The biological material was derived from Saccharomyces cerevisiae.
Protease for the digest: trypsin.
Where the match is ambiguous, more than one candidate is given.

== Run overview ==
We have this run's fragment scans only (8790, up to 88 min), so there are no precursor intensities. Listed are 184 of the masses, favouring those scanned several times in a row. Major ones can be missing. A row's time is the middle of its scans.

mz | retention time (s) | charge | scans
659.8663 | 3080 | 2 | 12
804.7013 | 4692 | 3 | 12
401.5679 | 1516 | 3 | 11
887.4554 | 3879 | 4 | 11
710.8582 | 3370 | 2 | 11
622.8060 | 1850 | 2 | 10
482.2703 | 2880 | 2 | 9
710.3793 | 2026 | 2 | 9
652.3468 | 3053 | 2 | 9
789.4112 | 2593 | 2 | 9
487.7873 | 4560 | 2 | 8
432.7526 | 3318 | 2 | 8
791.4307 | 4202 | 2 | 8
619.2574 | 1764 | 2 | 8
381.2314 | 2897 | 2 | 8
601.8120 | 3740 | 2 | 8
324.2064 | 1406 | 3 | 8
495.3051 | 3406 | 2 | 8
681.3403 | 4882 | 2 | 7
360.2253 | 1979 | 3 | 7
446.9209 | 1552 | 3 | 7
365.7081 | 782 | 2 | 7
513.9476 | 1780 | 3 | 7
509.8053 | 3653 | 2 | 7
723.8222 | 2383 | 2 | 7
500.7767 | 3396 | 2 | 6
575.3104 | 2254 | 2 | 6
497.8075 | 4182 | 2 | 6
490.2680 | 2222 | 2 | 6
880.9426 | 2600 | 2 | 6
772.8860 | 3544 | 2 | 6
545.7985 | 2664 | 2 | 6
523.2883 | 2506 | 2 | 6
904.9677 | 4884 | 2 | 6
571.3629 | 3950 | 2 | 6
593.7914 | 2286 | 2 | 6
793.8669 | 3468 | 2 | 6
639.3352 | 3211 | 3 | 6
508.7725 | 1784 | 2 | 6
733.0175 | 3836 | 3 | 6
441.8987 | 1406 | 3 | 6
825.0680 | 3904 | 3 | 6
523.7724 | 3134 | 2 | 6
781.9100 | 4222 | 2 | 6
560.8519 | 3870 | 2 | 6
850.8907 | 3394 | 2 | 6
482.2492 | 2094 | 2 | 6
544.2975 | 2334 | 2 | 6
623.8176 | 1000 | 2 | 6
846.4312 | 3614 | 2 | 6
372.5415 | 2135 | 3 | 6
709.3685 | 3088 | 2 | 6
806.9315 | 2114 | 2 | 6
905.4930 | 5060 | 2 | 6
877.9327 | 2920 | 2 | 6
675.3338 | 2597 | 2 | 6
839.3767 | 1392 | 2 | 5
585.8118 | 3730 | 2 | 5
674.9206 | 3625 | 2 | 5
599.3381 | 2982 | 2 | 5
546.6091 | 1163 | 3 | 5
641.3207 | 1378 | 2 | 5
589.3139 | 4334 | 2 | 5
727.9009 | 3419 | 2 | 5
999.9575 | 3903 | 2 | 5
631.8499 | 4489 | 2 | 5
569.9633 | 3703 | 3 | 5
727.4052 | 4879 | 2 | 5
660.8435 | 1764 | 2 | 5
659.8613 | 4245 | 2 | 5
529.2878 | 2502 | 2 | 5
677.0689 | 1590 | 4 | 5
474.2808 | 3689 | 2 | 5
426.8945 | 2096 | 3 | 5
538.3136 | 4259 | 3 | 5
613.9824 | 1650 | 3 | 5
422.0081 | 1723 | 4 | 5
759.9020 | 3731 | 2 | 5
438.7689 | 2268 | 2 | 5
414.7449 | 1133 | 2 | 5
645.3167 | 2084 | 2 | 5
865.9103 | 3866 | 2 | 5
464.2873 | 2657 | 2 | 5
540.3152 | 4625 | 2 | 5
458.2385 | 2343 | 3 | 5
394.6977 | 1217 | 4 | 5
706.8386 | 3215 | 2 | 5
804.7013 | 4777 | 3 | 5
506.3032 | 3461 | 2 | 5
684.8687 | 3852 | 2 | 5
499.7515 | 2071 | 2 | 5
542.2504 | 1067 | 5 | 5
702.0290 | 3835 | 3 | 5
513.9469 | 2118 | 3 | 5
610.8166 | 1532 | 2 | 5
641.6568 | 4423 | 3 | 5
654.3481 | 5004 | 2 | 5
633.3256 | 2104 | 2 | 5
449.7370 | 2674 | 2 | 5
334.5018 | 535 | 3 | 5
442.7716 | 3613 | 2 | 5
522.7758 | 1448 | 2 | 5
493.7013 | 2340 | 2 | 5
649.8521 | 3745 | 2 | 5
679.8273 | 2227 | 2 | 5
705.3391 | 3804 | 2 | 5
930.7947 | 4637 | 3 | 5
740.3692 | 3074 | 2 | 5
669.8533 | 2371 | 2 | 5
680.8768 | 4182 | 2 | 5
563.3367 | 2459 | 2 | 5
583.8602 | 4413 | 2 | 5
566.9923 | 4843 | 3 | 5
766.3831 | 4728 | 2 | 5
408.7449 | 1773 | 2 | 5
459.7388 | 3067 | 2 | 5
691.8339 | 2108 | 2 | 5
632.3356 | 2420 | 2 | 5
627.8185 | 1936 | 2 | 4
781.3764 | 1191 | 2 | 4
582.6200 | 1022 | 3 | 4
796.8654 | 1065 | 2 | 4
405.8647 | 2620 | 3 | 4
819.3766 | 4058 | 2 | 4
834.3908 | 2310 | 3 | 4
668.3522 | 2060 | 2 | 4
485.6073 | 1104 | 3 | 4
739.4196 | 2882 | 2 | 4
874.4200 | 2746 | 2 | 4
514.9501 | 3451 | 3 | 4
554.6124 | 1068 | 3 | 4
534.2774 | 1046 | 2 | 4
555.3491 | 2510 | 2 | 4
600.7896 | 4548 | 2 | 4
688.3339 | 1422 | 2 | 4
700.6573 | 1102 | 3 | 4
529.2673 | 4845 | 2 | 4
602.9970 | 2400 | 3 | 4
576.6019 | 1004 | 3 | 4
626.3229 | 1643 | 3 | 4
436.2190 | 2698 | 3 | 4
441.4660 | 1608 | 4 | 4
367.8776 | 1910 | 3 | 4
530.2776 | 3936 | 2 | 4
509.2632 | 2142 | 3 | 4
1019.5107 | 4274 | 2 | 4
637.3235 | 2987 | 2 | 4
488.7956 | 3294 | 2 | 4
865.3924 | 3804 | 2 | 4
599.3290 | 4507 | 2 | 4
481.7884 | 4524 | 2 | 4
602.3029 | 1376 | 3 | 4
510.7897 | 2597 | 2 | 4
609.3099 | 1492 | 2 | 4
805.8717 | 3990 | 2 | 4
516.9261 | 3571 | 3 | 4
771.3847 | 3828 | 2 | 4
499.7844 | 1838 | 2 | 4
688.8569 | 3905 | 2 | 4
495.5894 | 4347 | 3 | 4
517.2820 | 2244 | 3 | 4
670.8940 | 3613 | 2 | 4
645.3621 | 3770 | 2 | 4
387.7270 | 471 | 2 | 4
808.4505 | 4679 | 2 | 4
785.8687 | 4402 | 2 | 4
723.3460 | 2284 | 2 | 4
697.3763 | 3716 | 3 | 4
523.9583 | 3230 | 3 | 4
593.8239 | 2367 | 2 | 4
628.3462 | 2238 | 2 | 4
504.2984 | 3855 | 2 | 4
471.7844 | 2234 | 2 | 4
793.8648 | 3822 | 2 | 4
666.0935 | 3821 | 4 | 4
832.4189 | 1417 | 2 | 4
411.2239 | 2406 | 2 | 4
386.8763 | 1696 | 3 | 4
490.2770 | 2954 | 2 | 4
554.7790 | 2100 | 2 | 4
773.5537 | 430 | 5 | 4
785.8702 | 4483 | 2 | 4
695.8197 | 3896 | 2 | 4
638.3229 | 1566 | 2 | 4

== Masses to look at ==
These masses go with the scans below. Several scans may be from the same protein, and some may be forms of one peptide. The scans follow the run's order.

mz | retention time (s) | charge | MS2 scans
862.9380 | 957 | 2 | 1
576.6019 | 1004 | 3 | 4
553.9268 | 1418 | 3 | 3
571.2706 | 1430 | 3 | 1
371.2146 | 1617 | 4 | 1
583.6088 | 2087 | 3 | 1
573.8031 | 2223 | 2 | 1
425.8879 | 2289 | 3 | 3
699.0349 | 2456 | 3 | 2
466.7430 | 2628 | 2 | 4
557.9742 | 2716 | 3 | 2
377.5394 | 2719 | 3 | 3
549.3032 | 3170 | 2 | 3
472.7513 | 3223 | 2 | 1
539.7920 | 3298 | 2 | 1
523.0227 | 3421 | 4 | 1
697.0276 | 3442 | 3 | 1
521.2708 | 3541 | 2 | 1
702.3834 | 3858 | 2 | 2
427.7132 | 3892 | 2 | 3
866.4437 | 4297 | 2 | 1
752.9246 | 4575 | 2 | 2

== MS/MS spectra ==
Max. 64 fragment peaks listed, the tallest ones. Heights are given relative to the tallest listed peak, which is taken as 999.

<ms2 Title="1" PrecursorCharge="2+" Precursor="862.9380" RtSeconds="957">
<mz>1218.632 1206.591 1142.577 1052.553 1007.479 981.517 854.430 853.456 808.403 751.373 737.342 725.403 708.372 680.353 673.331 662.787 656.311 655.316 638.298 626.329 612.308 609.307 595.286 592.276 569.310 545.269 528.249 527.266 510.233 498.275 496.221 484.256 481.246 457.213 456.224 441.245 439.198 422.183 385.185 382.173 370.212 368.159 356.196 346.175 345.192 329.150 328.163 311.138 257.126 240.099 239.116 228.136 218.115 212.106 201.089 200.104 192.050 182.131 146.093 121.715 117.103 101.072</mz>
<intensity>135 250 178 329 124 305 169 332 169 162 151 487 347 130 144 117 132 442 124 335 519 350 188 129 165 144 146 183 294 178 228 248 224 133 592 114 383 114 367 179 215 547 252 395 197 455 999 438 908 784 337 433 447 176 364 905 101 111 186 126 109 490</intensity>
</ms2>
Best candidate: VQQQQLQQAQAQQQA (99%)
Assignments: 218.115 y2; 346.175 y3; 545.269 y5; 673.331 y6; 228.136 b2; 356.196 b3; 484.256 b4; 612.308 b5; 725.403 b6; 853.456 b7; 981.517 b8; 1052.553 b9; 200.104 y2-H2O; 201.089 y2-NH3; 328.163 y3-H2O; 329.150 y3-NH3; 456.224 y4-H2O; 457.213 y4-NH3; 528.249 y5-NH3; 656.311 y6-NH3; 595.286 b5-NH3; 708.372 b6-NH3; 854.430 parent-NH3^2; 370.212 int(QQL); 385.185 int(QQQ); 441.245 int(LQQA); 101.072 Q immonium

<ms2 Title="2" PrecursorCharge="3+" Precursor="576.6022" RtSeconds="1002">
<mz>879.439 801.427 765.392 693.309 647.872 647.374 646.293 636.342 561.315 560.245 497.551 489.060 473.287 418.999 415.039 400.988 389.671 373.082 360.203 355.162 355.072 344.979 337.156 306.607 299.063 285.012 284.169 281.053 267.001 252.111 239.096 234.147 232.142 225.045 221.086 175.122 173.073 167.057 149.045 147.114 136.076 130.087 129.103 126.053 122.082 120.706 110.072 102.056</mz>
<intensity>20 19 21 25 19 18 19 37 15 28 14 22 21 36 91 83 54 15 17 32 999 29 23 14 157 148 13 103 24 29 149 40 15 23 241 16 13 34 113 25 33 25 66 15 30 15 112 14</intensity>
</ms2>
Best candidate: HQHIM(ox)DANEYIQGR (90%)
Assignments: 175.122 y1; 232.142 y2; 360.203 y3; 473.287 y4; 636.342 y5; 765.392 y6; 879.439 y7; 389.671 b6^2; 102.056 E immonium; 110.072 H immonium; 136.076 Y immonium

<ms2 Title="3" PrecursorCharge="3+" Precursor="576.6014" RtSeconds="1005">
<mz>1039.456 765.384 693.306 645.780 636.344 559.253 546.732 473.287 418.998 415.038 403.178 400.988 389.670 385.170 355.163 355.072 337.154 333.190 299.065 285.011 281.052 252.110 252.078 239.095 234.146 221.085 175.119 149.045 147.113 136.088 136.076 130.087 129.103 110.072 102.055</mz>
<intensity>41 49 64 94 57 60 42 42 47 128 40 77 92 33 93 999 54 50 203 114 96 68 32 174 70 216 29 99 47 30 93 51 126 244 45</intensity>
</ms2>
Same precursor as scan 2 and at about the same time. Shared peaks include scan 2's b6^2, y1, y4, y5 and y6.
Best candidate: HQHIM(ox)DANEYIQGR (90%)
Assignments: 175.119 y1; 473.287 y4; 636.344 y5; 765.384 y6; 403.178 b3; 389.670 b6^2; 546.732 b9^2; 385.170 b3-H2O; 102.055 E immonium; 110.072 H immonium; 136.076 Y immonium

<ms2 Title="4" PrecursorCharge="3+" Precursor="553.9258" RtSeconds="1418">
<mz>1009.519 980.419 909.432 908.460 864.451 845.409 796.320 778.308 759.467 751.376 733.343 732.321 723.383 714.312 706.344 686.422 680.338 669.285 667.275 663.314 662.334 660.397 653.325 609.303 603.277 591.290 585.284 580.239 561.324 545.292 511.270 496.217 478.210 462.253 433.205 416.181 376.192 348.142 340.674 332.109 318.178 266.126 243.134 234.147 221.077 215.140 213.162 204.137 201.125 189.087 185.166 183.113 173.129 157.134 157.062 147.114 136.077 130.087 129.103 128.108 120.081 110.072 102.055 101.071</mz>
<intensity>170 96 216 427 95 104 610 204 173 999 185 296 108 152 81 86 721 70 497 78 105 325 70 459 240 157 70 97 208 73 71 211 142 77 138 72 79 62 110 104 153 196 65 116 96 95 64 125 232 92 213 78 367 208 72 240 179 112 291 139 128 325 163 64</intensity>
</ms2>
Best candidate: HQETLAAIESM(ox)DNGK (99%)
Assignments: 147.114 y1; 204.137 y2; 318.178 y3; 433.205 y4; 580.239 y5; 667.275 y6; 796.320 y7; 266.126 b2; 496.217 b4; 609.303 b5; 680.338 b6; 340.674 b6^2; 751.376 b7; 376.192 b7^2; 864.451 b8; 129.103 y1-H2O; 130.087 y1-NH3; 416.181 y4-NH3; 603.277 y6-CH4SO; 732.321 y7-CH4SO; 778.308 y7-H2O; 845.409 y8-CH4SO; 478.210 b4-H2O; 591.290 b5-H2O; 662.334 b6-H2O; 663.314 b6-NH3; 723.383 a7; 215.140 int(TL); 243.134 int(IE); 101.071 Q immonium; 102.055 E immonium; 110.072 H immonium

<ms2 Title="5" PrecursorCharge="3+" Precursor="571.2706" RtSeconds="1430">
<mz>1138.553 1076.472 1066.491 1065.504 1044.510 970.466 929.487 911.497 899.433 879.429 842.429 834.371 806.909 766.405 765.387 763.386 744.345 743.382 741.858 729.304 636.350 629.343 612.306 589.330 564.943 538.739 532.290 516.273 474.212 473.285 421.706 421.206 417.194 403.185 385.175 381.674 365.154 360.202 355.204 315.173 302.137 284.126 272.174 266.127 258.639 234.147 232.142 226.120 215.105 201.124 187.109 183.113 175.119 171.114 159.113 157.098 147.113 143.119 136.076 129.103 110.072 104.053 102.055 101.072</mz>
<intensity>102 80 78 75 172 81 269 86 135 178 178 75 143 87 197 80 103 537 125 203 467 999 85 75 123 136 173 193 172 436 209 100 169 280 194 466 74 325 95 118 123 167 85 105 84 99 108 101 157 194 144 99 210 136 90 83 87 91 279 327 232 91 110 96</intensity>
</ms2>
Compared with scan 3, this peptide measures about 15.99 Da lighter. Recurring here: scan 3's b3, y1, y4, y5 and y6. Shifted by that mass, divided by the ion's charge: scan 3's b6^2 to 381.674, b9^2 to 538.739.
Best candidate: HQHIMDANEYIQGR (99%)
Assignments: 175.119 y1; 232.142 y2; 360.202 y3; 473.285 y4; 636.350 y5; 765.387 y6; 879.429 y7; 1065.504 y9; 266.127 b2; 403.185 b3; 516.273 b4; 258.639 b4^2; 381.674 b6^2; 417.194 b7^2; 474.212 b8^2; 1076.472 b9; 538.739 b9^2; 385.175 b3-H2O; 101.072 Q immonium; 102.055 E immonium; 104.053 M immonium; 110.072 H immonium; 136.076 Y immonium

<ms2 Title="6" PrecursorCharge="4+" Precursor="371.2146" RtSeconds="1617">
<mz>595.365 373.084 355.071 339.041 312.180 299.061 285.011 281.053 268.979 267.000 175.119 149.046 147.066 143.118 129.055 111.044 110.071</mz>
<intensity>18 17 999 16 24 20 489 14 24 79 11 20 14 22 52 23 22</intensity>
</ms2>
Best candidate: GLHELHSIGLIHR (90%)
Assignments: 175.119 y1; 312.180 y2; 595.365 y5; 143.118 a2; 110.071 H immonium

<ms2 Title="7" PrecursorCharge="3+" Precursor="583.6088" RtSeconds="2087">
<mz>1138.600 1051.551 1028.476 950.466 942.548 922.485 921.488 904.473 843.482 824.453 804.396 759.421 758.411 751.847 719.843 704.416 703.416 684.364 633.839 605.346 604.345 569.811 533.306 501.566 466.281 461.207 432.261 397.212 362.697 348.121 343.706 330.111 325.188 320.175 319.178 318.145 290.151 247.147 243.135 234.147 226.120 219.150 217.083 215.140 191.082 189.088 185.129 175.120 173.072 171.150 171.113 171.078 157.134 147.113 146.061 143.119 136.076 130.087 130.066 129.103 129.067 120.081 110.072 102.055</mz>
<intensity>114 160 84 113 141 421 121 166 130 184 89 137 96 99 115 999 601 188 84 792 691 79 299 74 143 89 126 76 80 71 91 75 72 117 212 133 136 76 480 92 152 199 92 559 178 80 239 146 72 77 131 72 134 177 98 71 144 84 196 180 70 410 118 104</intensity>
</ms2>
Best candidate: VFPMM(ox)VSHNSVDVDR (45%); or VFPM(ox)MVSHNSVDVDR (45%)
Localization is not certain.
Assignments (first sequence): 175.120 y1; 290.151 y2; 804.396 y7; 1028.476 y9; 751.847 y13^2; 501.566 y13^3; 247.147 b2; 719.843 y13-CH4SO^2; 219.150 a2; 110.072 H immonium; 120.081 F immonium

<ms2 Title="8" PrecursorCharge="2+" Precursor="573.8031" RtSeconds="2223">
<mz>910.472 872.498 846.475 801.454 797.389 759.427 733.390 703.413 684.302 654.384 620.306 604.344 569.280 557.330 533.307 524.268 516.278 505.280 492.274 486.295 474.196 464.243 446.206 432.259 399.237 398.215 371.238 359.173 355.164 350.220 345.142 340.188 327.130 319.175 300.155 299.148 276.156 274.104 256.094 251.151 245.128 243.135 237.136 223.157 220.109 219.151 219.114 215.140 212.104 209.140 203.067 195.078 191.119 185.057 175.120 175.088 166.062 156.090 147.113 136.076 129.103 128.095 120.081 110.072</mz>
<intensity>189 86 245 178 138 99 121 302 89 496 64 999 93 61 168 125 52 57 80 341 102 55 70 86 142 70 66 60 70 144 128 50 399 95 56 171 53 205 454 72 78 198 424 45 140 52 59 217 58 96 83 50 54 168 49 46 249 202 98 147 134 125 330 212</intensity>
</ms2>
Best candidate: VHLIDFGM(ox)AK (99%)
Assignments: 147.113 y1; 569.280 y5; 684.302 y6; 797.389 y7; 910.472 y8; 524.268 y9^2; 237.136 b2; 350.220 b3; 129.103 y1-H2O; 505.280 y5-CH4SO; 620.306 y6-CH4SO; 733.390 y7-CH4SO; 846.475 y8-CH4SO; 492.274 y9-CH4SO^2; 209.140 a2; 110.072 H immonium; 120.081 F immonium

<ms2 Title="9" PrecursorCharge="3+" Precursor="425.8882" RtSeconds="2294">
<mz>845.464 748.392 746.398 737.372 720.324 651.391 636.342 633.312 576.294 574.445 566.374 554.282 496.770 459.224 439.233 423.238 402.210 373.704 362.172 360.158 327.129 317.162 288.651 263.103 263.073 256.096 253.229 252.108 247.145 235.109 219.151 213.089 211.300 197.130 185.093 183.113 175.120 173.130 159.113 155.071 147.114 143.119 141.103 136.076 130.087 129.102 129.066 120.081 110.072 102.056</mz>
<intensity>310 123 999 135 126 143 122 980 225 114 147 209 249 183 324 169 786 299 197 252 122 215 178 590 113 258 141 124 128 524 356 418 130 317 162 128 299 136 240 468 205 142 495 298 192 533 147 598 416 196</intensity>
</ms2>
Best candidate: APDFVIGHYTR (99%)
Assignments: 175.120 y1; 439.233 y3; 576.294 y4; 288.651 y4^2; 633.312 y5; 317.162 y5^2; 746.398 y6; 373.704 y6^2; 845.464 y7; 423.238 y7^2; 496.770 y8^2; 554.282 y9^2; 402.210 y10^3; 141.103 a2; 185.093 int(PD-CO); 213.089 int(PD); 219.151 int(FV-CO); 235.109 int(DF-CO); 247.145 int(FV); 263.103 int(DF); 360.158 int(PDF); 362.172 int(DFV); 459.224 int(PDFV); 110.072 H immonium; 120.081 F immonium; 136.076 Y immonium

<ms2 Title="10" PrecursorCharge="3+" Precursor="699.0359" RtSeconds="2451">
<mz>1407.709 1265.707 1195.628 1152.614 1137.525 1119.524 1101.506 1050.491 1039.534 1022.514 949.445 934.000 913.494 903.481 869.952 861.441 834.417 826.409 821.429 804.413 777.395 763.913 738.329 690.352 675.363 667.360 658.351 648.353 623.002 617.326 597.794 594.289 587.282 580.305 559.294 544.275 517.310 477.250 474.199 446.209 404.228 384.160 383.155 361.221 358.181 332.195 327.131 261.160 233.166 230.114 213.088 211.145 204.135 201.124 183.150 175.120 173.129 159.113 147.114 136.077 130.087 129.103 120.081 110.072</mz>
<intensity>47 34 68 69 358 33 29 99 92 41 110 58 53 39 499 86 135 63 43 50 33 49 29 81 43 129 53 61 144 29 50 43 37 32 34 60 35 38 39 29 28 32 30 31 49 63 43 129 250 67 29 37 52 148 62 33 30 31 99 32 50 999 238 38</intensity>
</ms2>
Best candidate: DIKPDNFLIGRPGQPDANK (99%)
Assignments: 147.114 y1; 261.160 y2; 332.195 y3; 544.275 y5; 826.409 y8; 1039.534 y10; 1152.614 y11; 1265.707 y12; 763.913 y14^2; 821.429 y15^2; 869.952 y16^2; 580.305 y16^3; 934.000 y17^2; 623.002 y17^3; 129.103 y1-H2O; 130.087 y1-NH3; 1022.514 y10-NH3; 861.441 y16-NH3^2; 675.363 b12-NH3^2; 201.124 a2; 327.131 int(PDN); 474.199 int(PDNF); 587.282 int(PDNFL); 120.081 F immonium

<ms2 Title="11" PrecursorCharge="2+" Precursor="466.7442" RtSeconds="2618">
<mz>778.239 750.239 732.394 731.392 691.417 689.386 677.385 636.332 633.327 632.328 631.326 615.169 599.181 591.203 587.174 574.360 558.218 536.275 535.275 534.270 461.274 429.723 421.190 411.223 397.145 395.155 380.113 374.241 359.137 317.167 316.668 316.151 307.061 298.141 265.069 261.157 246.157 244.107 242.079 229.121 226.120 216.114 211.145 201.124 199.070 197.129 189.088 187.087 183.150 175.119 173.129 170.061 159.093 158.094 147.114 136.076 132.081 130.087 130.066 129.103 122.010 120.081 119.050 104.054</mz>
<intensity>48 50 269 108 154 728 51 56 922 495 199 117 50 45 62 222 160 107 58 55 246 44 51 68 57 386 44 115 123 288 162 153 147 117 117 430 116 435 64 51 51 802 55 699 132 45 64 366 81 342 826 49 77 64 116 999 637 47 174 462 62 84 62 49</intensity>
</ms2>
Best candidate: GWDLSINK (99%)
Assignments: 147.114 y1; 261.157 y2; 374.241 y3; 461.274 y4; 574.360 y5; 689.386 y6; 244.107 b2; 359.137 b3; 129.103 y1-H2O; 130.087 y1-NH3; 429.723 y7-NH3^2; 216.114 a2; 298.141 int(DLS-H2O); 316.151 int(DLS); 159.093 W immonium

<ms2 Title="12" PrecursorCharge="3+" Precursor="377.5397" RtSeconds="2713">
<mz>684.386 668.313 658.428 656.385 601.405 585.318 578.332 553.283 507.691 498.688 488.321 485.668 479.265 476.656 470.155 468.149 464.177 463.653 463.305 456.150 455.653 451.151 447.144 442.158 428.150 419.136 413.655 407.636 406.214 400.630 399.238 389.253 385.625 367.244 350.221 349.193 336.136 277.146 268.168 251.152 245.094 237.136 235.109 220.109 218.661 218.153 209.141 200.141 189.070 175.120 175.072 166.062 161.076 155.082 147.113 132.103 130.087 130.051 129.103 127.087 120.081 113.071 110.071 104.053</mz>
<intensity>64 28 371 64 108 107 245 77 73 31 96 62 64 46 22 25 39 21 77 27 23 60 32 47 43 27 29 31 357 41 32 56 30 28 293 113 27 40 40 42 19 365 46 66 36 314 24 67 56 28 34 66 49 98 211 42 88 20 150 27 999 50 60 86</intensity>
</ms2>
Relative to scan 8, this peptide measures about 15.99 Da lighter. Recurring here: scan 8's b2, b3 and y1. Shifted by that mass: scan 8's y5 to 553.283, y6 to 668.313.
Best candidate: VHLIDFGMAK (99%)
Assignments: 147.113 y1; 218.153 y2; 349.193 y3; 406.214 y4; 553.283 y5; 277.146 y5^2; 668.313 y6; 237.136 b2; 350.221 b3; 463.305 b4; 578.332 b5; 129.103 y1-H2O; 130.087 y1-NH3; 200.141 y2-H2O; 209.141 a2; 161.076 int(GM-CO); 189.070 int(GM); 251.152 int(HL); 479.265 int(HLID); 104.053 M immonium; 110.071 H immonium; 120.081 F immonium

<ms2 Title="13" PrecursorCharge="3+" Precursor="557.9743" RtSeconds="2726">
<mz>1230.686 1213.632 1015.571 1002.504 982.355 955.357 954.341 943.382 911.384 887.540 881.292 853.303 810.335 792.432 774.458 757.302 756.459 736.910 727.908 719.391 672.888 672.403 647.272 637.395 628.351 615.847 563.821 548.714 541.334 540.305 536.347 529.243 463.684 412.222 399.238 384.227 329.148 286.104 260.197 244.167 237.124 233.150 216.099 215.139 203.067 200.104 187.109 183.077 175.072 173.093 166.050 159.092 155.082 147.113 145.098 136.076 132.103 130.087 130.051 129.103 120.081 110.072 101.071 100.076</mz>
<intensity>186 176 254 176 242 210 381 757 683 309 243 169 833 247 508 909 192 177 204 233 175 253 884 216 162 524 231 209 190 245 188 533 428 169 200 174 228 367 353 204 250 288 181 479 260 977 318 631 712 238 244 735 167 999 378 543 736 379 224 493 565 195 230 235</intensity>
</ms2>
Best candidate: AQELSQQLHTYLIK (99%)
Assignments: 147.113 y1; 260.197 y2; 536.347 y4; 637.395 y5; 774.458 y6; 887.540 y7; 1230.686 y10; 615.847 y10^2; 736.910 y12^2; 200.104 b2; 329.148 b3; 129.103 y1-H2O; 130.087 y1-NH3; 563.821 y9-NH3^2; 727.908 y12-H2O^2; 792.432 y13-NH3^2; 183.077 b2-NH3; 101.071 Q immonium; 110.072 H immonium; 136.076 Y immonium

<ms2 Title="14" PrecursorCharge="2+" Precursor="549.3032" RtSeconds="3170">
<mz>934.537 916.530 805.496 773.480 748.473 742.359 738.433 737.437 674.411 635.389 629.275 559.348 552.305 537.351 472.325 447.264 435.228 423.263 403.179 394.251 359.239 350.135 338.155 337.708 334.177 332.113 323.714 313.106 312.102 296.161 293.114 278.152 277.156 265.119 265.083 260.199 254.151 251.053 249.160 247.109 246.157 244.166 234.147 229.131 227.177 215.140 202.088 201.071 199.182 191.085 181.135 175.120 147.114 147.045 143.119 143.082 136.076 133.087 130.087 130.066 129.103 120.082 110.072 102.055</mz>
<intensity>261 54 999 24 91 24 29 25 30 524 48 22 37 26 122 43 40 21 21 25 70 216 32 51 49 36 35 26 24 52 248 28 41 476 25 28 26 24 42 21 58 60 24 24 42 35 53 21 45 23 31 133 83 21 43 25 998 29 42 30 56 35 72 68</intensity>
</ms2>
Best candidate: YEGIYLIAR (99%)
Assignments: 175.120 y1; 246.157 y2; 359.239 y3; 472.325 y4; 635.389 y5; 748.473 y6; 805.496 y7; 934.537 y8; 293.114 b2; 350.135 b3; 229.131 y2-NH3; 916.530 y8-H2O; 265.119 a2; 199.182 int(LI-CO); 227.177 int(LI); 249.160 int(IY-CO); 277.156 int(IY); 334.177 int(GIY); 447.264 int(GIYL); 102.055 E immonium; 136.076 Y immonium

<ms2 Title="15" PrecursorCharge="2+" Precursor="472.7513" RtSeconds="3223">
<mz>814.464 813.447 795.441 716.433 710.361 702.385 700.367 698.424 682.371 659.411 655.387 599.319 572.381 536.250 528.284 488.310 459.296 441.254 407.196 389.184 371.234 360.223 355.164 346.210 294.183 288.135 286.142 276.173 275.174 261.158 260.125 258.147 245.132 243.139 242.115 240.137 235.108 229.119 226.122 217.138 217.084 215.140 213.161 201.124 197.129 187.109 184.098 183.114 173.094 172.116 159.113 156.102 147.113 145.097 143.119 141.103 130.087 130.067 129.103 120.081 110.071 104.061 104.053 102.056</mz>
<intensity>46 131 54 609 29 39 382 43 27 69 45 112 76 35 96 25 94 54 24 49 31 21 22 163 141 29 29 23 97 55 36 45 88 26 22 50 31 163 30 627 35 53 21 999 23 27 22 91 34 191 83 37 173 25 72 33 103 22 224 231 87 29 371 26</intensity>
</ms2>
Best candidate: MLTASFFK (99%)
Assignments: 147.113 y1; 294.183 y2; 441.254 y3; 528.284 y4; 599.319 y5; 700.367 y6; 813.447 y7; 245.132 b2; 129.103 y1-H2O; 130.087 y1-NH3; 276.173 y2-H2O; 795.441 y7-H2O; 217.138 a2; 242.115 int(TAS-H2O); 260.125 int(TAS); 407.196 int(TASF); 104.053 M immonium; 120.081 F immonium

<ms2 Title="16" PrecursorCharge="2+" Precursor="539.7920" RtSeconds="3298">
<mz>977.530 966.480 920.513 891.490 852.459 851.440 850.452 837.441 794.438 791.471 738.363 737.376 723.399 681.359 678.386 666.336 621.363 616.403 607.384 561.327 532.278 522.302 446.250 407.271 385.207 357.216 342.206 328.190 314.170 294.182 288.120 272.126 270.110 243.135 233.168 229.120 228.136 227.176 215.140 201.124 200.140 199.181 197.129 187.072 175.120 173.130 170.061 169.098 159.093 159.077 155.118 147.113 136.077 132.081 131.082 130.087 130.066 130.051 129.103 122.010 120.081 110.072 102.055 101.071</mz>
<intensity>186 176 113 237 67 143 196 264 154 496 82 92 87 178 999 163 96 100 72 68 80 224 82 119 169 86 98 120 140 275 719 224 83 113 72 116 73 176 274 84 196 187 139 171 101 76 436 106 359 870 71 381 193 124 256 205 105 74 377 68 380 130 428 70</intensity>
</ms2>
Best candidate: TGEIGVDLFK (99%)
Assignments: 147.113 y1; 294.182 y2; 407.271 y3; 621.363 y5; 678.386 y6; 791.471 y7; 920.513 y8; 977.530 y9; 159.077 b2; 288.120 b3; 129.103 y1-H2O; 130.087 y1-NH3; 270.110 b3-H2O; 131.082 a2; 187.072 int(GE); 201.124 int(DL-CO); 215.140 int(EI-CO); 229.120 int(DL); 243.135 int(EI); 272.126 int(GVD); 328.190 int(VDL); 385.207 int(IGVD); 102.055 E immonium; 120.081 F immonium

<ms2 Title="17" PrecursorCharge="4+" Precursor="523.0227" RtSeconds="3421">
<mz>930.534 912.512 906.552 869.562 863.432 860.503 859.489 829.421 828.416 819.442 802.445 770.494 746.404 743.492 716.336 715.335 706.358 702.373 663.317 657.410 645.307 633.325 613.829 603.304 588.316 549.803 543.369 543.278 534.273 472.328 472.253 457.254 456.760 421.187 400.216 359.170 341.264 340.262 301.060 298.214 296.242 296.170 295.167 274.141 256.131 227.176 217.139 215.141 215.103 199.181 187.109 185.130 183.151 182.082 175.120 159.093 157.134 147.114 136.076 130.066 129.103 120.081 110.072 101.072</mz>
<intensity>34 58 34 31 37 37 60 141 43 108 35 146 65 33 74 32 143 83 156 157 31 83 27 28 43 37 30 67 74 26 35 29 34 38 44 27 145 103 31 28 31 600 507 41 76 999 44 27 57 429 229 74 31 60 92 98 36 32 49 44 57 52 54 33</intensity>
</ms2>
Best candidate: LSHHQVPIWQSIEIMDR (90%)
Assignments: 175.120 y1; 421.187 y3; 534.273 y4; 663.317 y5; 863.432 y7; 603.304 b5; 702.373 b6; 400.216 b7^2; 912.512 b8; 456.760 b8^2; 549.803 b9^2; 613.829 b10^2; 645.307 y5-H2O; 101.072 Q immonium; 110.072 H immonium; 159.093 W immonium
Probable second peptide in the scan: IALLTELDR (2+, m/z 522.31): 185.130 b2; 298.214 b3; 633.325 y5; 746.404 y6; 859.489 y7; 930.534 y8

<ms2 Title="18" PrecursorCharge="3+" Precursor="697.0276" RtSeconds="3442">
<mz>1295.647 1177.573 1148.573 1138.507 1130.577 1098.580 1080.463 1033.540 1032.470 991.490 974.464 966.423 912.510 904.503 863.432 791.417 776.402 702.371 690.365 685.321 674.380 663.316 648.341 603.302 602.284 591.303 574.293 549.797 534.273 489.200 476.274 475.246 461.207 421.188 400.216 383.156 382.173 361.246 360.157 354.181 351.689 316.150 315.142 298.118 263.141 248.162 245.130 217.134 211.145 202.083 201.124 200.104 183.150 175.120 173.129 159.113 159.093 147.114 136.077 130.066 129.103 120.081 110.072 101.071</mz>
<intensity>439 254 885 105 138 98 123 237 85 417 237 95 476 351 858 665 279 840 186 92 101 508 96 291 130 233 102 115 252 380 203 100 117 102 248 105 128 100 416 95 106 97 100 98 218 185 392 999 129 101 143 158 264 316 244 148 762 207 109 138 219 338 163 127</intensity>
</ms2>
Same neutral mass as scan 17, at another charge and at about the same time. Recurring here: scan 17's b7^2, b8, b9^2, y1, y3, y4, y5 and y7.
Best candidate: LSHHQVPIWQSIEIMDR (99%)
Assignments: 175.120 y1; 421.188 y3; 534.273 y4; 663.316 y5; 776.402 y6; 863.432 y7; 991.490 y8; 1177.573 y9; 201.124 b2; 475.246 b4; 603.302 b5; 702.371 b6; 351.689 b6^2; 400.216 b7^2; 912.510 b8; 1098.580 b9; 549.797 b9^2; 974.464 y8-NH3; 648.341 b11-H2O^2; 173.129 a2; 674.380 a6; 183.150 int(PI-CO); 211.145 int(PI); 360.157 int(IMD); 489.200 int(EIMD); 101.071 Q immonium; 110.072 H immonium; 159.093 W immonium

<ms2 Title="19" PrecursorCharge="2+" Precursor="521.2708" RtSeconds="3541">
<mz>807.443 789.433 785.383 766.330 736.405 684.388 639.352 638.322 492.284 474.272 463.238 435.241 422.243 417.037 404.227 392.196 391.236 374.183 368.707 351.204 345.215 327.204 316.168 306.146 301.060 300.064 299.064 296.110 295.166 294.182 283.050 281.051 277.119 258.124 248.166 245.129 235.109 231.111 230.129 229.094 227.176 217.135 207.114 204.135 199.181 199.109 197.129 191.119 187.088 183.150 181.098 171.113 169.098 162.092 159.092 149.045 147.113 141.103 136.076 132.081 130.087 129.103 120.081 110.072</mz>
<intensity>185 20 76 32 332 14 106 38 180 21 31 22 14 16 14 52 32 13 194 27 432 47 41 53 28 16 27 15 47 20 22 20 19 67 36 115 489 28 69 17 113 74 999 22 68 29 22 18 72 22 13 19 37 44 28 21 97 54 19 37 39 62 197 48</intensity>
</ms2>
Best candidate: SFAPFFPTK (90%)
Assignments: 147.113 y1; 345.215 y3; 492.284 y4; 639.352 y5; 736.405 y6; 368.707 y6^2; 807.443 y7; 404.227 y7^2; 235.109 b2; 306.146 b3; 129.103 y1-H2O; 130.087 y1-NH3; 327.204 y3-H2O; 474.272 y4-H2O; 789.433 y7-H2O; 207.114 a2; 141.103 int(AP-CO); 169.098 int(AP); 171.113 int(PT-CO); 181.098 int(PT-H2O); 199.109 int(PT); 217.135 int(PF-CO); 245.129 int(PF); 316.168 int(FAP); 392.196 int(PFF); 463.238 int(FAPF); 120.081 F immonium

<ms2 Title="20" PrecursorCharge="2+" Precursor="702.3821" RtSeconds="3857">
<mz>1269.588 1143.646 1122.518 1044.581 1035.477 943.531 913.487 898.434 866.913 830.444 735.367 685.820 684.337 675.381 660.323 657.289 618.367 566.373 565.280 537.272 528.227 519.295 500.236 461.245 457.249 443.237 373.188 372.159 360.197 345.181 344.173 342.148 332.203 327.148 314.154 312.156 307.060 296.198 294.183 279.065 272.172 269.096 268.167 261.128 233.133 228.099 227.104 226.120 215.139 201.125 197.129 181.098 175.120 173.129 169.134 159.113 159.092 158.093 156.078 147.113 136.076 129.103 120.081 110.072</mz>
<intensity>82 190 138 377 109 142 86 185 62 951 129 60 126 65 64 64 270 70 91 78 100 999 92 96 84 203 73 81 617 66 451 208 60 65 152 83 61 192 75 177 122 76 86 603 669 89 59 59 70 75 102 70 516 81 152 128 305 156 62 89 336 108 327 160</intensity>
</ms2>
Best candidate: no reliable match

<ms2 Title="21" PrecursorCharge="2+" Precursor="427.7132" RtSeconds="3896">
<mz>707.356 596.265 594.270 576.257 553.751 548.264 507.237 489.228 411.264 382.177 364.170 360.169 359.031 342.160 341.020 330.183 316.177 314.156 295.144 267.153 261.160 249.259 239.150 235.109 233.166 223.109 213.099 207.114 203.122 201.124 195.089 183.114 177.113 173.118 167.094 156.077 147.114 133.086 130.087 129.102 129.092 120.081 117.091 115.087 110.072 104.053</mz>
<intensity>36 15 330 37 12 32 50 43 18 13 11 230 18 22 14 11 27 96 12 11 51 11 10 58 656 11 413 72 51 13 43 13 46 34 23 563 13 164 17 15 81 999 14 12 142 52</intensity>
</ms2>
Best candidate: FISFFGH (99%)
Assignments: 156.077 y1; 213.099 y2; 360.169 y3; 507.237 y4; 594.270 y5; 707.356 y6; 261.160 b2; 195.089 y2-H2O; 342.160 y3-H2O; 489.228 y4-H2O; 576.257 y5-H2O; 330.183 b3-H2O; 233.166 a2; 183.114 int(IS-H2O); 201.124 int(IS); 207.114 int(SF-CO); 235.109 int(SF); 267.153 int(FF-CO); 295.144 int(FF); 364.170 int(SFF-H2O); 382.177 int(SFF); 110.072 H immonium; 120.081 F immonium

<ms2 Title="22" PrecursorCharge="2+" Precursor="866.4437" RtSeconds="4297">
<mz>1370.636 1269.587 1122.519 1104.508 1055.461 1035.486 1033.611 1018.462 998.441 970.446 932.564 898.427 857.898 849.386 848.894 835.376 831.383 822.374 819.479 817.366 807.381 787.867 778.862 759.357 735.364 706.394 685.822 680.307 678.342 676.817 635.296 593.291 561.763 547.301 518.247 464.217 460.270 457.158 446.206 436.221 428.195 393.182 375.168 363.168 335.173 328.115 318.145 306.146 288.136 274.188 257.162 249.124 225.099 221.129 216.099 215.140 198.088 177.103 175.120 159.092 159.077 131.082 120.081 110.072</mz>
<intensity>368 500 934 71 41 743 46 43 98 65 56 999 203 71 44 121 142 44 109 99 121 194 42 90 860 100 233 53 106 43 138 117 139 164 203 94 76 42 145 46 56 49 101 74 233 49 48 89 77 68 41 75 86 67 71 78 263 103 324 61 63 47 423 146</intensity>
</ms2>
Best candidate: EIPDDETIILSSPFR (90%)
Assignments: 175.120 y1; 706.394 y6; 819.479 y7; 932.564 y8; 1033.611 y9; 215.140 a2; 120.081 F immonium

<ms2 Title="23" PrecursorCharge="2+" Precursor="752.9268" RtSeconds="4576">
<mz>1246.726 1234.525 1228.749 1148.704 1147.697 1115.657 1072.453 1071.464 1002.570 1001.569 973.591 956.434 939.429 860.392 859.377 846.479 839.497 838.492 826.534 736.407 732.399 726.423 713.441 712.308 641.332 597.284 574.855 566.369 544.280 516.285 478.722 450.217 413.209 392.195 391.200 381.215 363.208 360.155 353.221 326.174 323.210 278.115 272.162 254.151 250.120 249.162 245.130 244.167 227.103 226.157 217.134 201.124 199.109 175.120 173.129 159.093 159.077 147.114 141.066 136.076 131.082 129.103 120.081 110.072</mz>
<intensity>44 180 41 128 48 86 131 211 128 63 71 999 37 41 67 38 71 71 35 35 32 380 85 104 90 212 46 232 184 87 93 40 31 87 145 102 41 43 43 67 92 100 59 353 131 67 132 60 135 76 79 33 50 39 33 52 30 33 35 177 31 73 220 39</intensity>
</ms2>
Best candidate: NYLIGVLNQIETK (90%)
Assignments: 147.114 y1; 732.399 y6; 1001.569 y9; 278.115 b2; 391.200 b3; 129.103 y1-H2O; 544.280 b5-NH3; 250.120 a2; 363.208 a3; 136.076 Y immonium

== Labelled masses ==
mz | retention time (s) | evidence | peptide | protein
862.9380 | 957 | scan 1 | VQQQQLQQAQAQQQA | YCK2
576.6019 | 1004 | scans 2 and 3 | HQHIM(ox)DANEYIQGR | SEC1
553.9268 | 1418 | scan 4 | HQETLAAIESM(ox)DNGK | ALD5
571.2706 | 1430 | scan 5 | HQHIMDANEYIQGR | SEC1
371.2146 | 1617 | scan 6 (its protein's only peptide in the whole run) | GLHELHSIGLIHR | IKS1 (rests on one peptide)
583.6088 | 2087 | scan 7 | VFPMM(ox)VSHNSVDVDR (site uncertain) | MHO1
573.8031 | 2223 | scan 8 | VHLIDFGM(ox)AK | YCK2
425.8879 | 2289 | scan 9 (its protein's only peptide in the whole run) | APDFVIGHYTR | YOR385W (rests on one peptide)
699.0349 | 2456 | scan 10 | DIKPDNFLIGRPGQPDANK | YCK2
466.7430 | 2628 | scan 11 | GWDLSINK | YCK2
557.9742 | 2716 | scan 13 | AQELSQQLHTYLIK | MHO1
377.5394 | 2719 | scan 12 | VHLIDFGMAK | YCK2
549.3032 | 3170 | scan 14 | YEGIYLIAR | MRP13
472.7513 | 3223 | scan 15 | MLTASFFK | MRP13
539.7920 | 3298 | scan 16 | TGEIGVDLFK | GPT2
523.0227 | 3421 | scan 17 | LSHHQVPIWQSIEIMDR | MHO1
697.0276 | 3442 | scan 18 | LSHHQVPIWQSIEIMDR | MHO1
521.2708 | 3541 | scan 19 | SFAPFFPTK | SEC63
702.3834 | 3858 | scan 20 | not assigned | -
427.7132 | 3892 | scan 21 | FISFFGH | GPT2
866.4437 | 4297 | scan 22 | EIPDDETIILSSPFR | GPT2
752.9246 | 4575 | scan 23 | NYLIGVLNQIETK | SEC1

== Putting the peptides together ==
- Scans 1, 8, 10, 11 and 12: 4 peptides of Casein kinase I homolog 2 (YCK2, P23292). These scans cover residues 195-223, 367-374 and 431-445 of its 546 residues.
- Scans 2, 3, 5 and 23: 2 peptides of Protein transport protein SEC1 (SEC1, P30619). These scans cover residues 10-22 and 315-328 of its 724 residues.
- Scans 7, 13, 17 and 18: 3 peptides of MEMO1 family protein MHO1 (MHO1, P47085). These scans cover residues 17-30, 163-177 and 238-254 of its 338 residues.
- Scans 14 and 15: 2 peptides of Small ribosomal subunit protein mS27 (MRP13, P12686). These scans cover residues 145-152 and 274-282 of its 339 residues.
- Scans 16, 21 and 22: 3 peptides of Glycerol-3-phosphate O-acyltransferase 2 (GPT2, P36148). These scans cover residues 122-128, 200-214 and 560-569 of its 743 residues.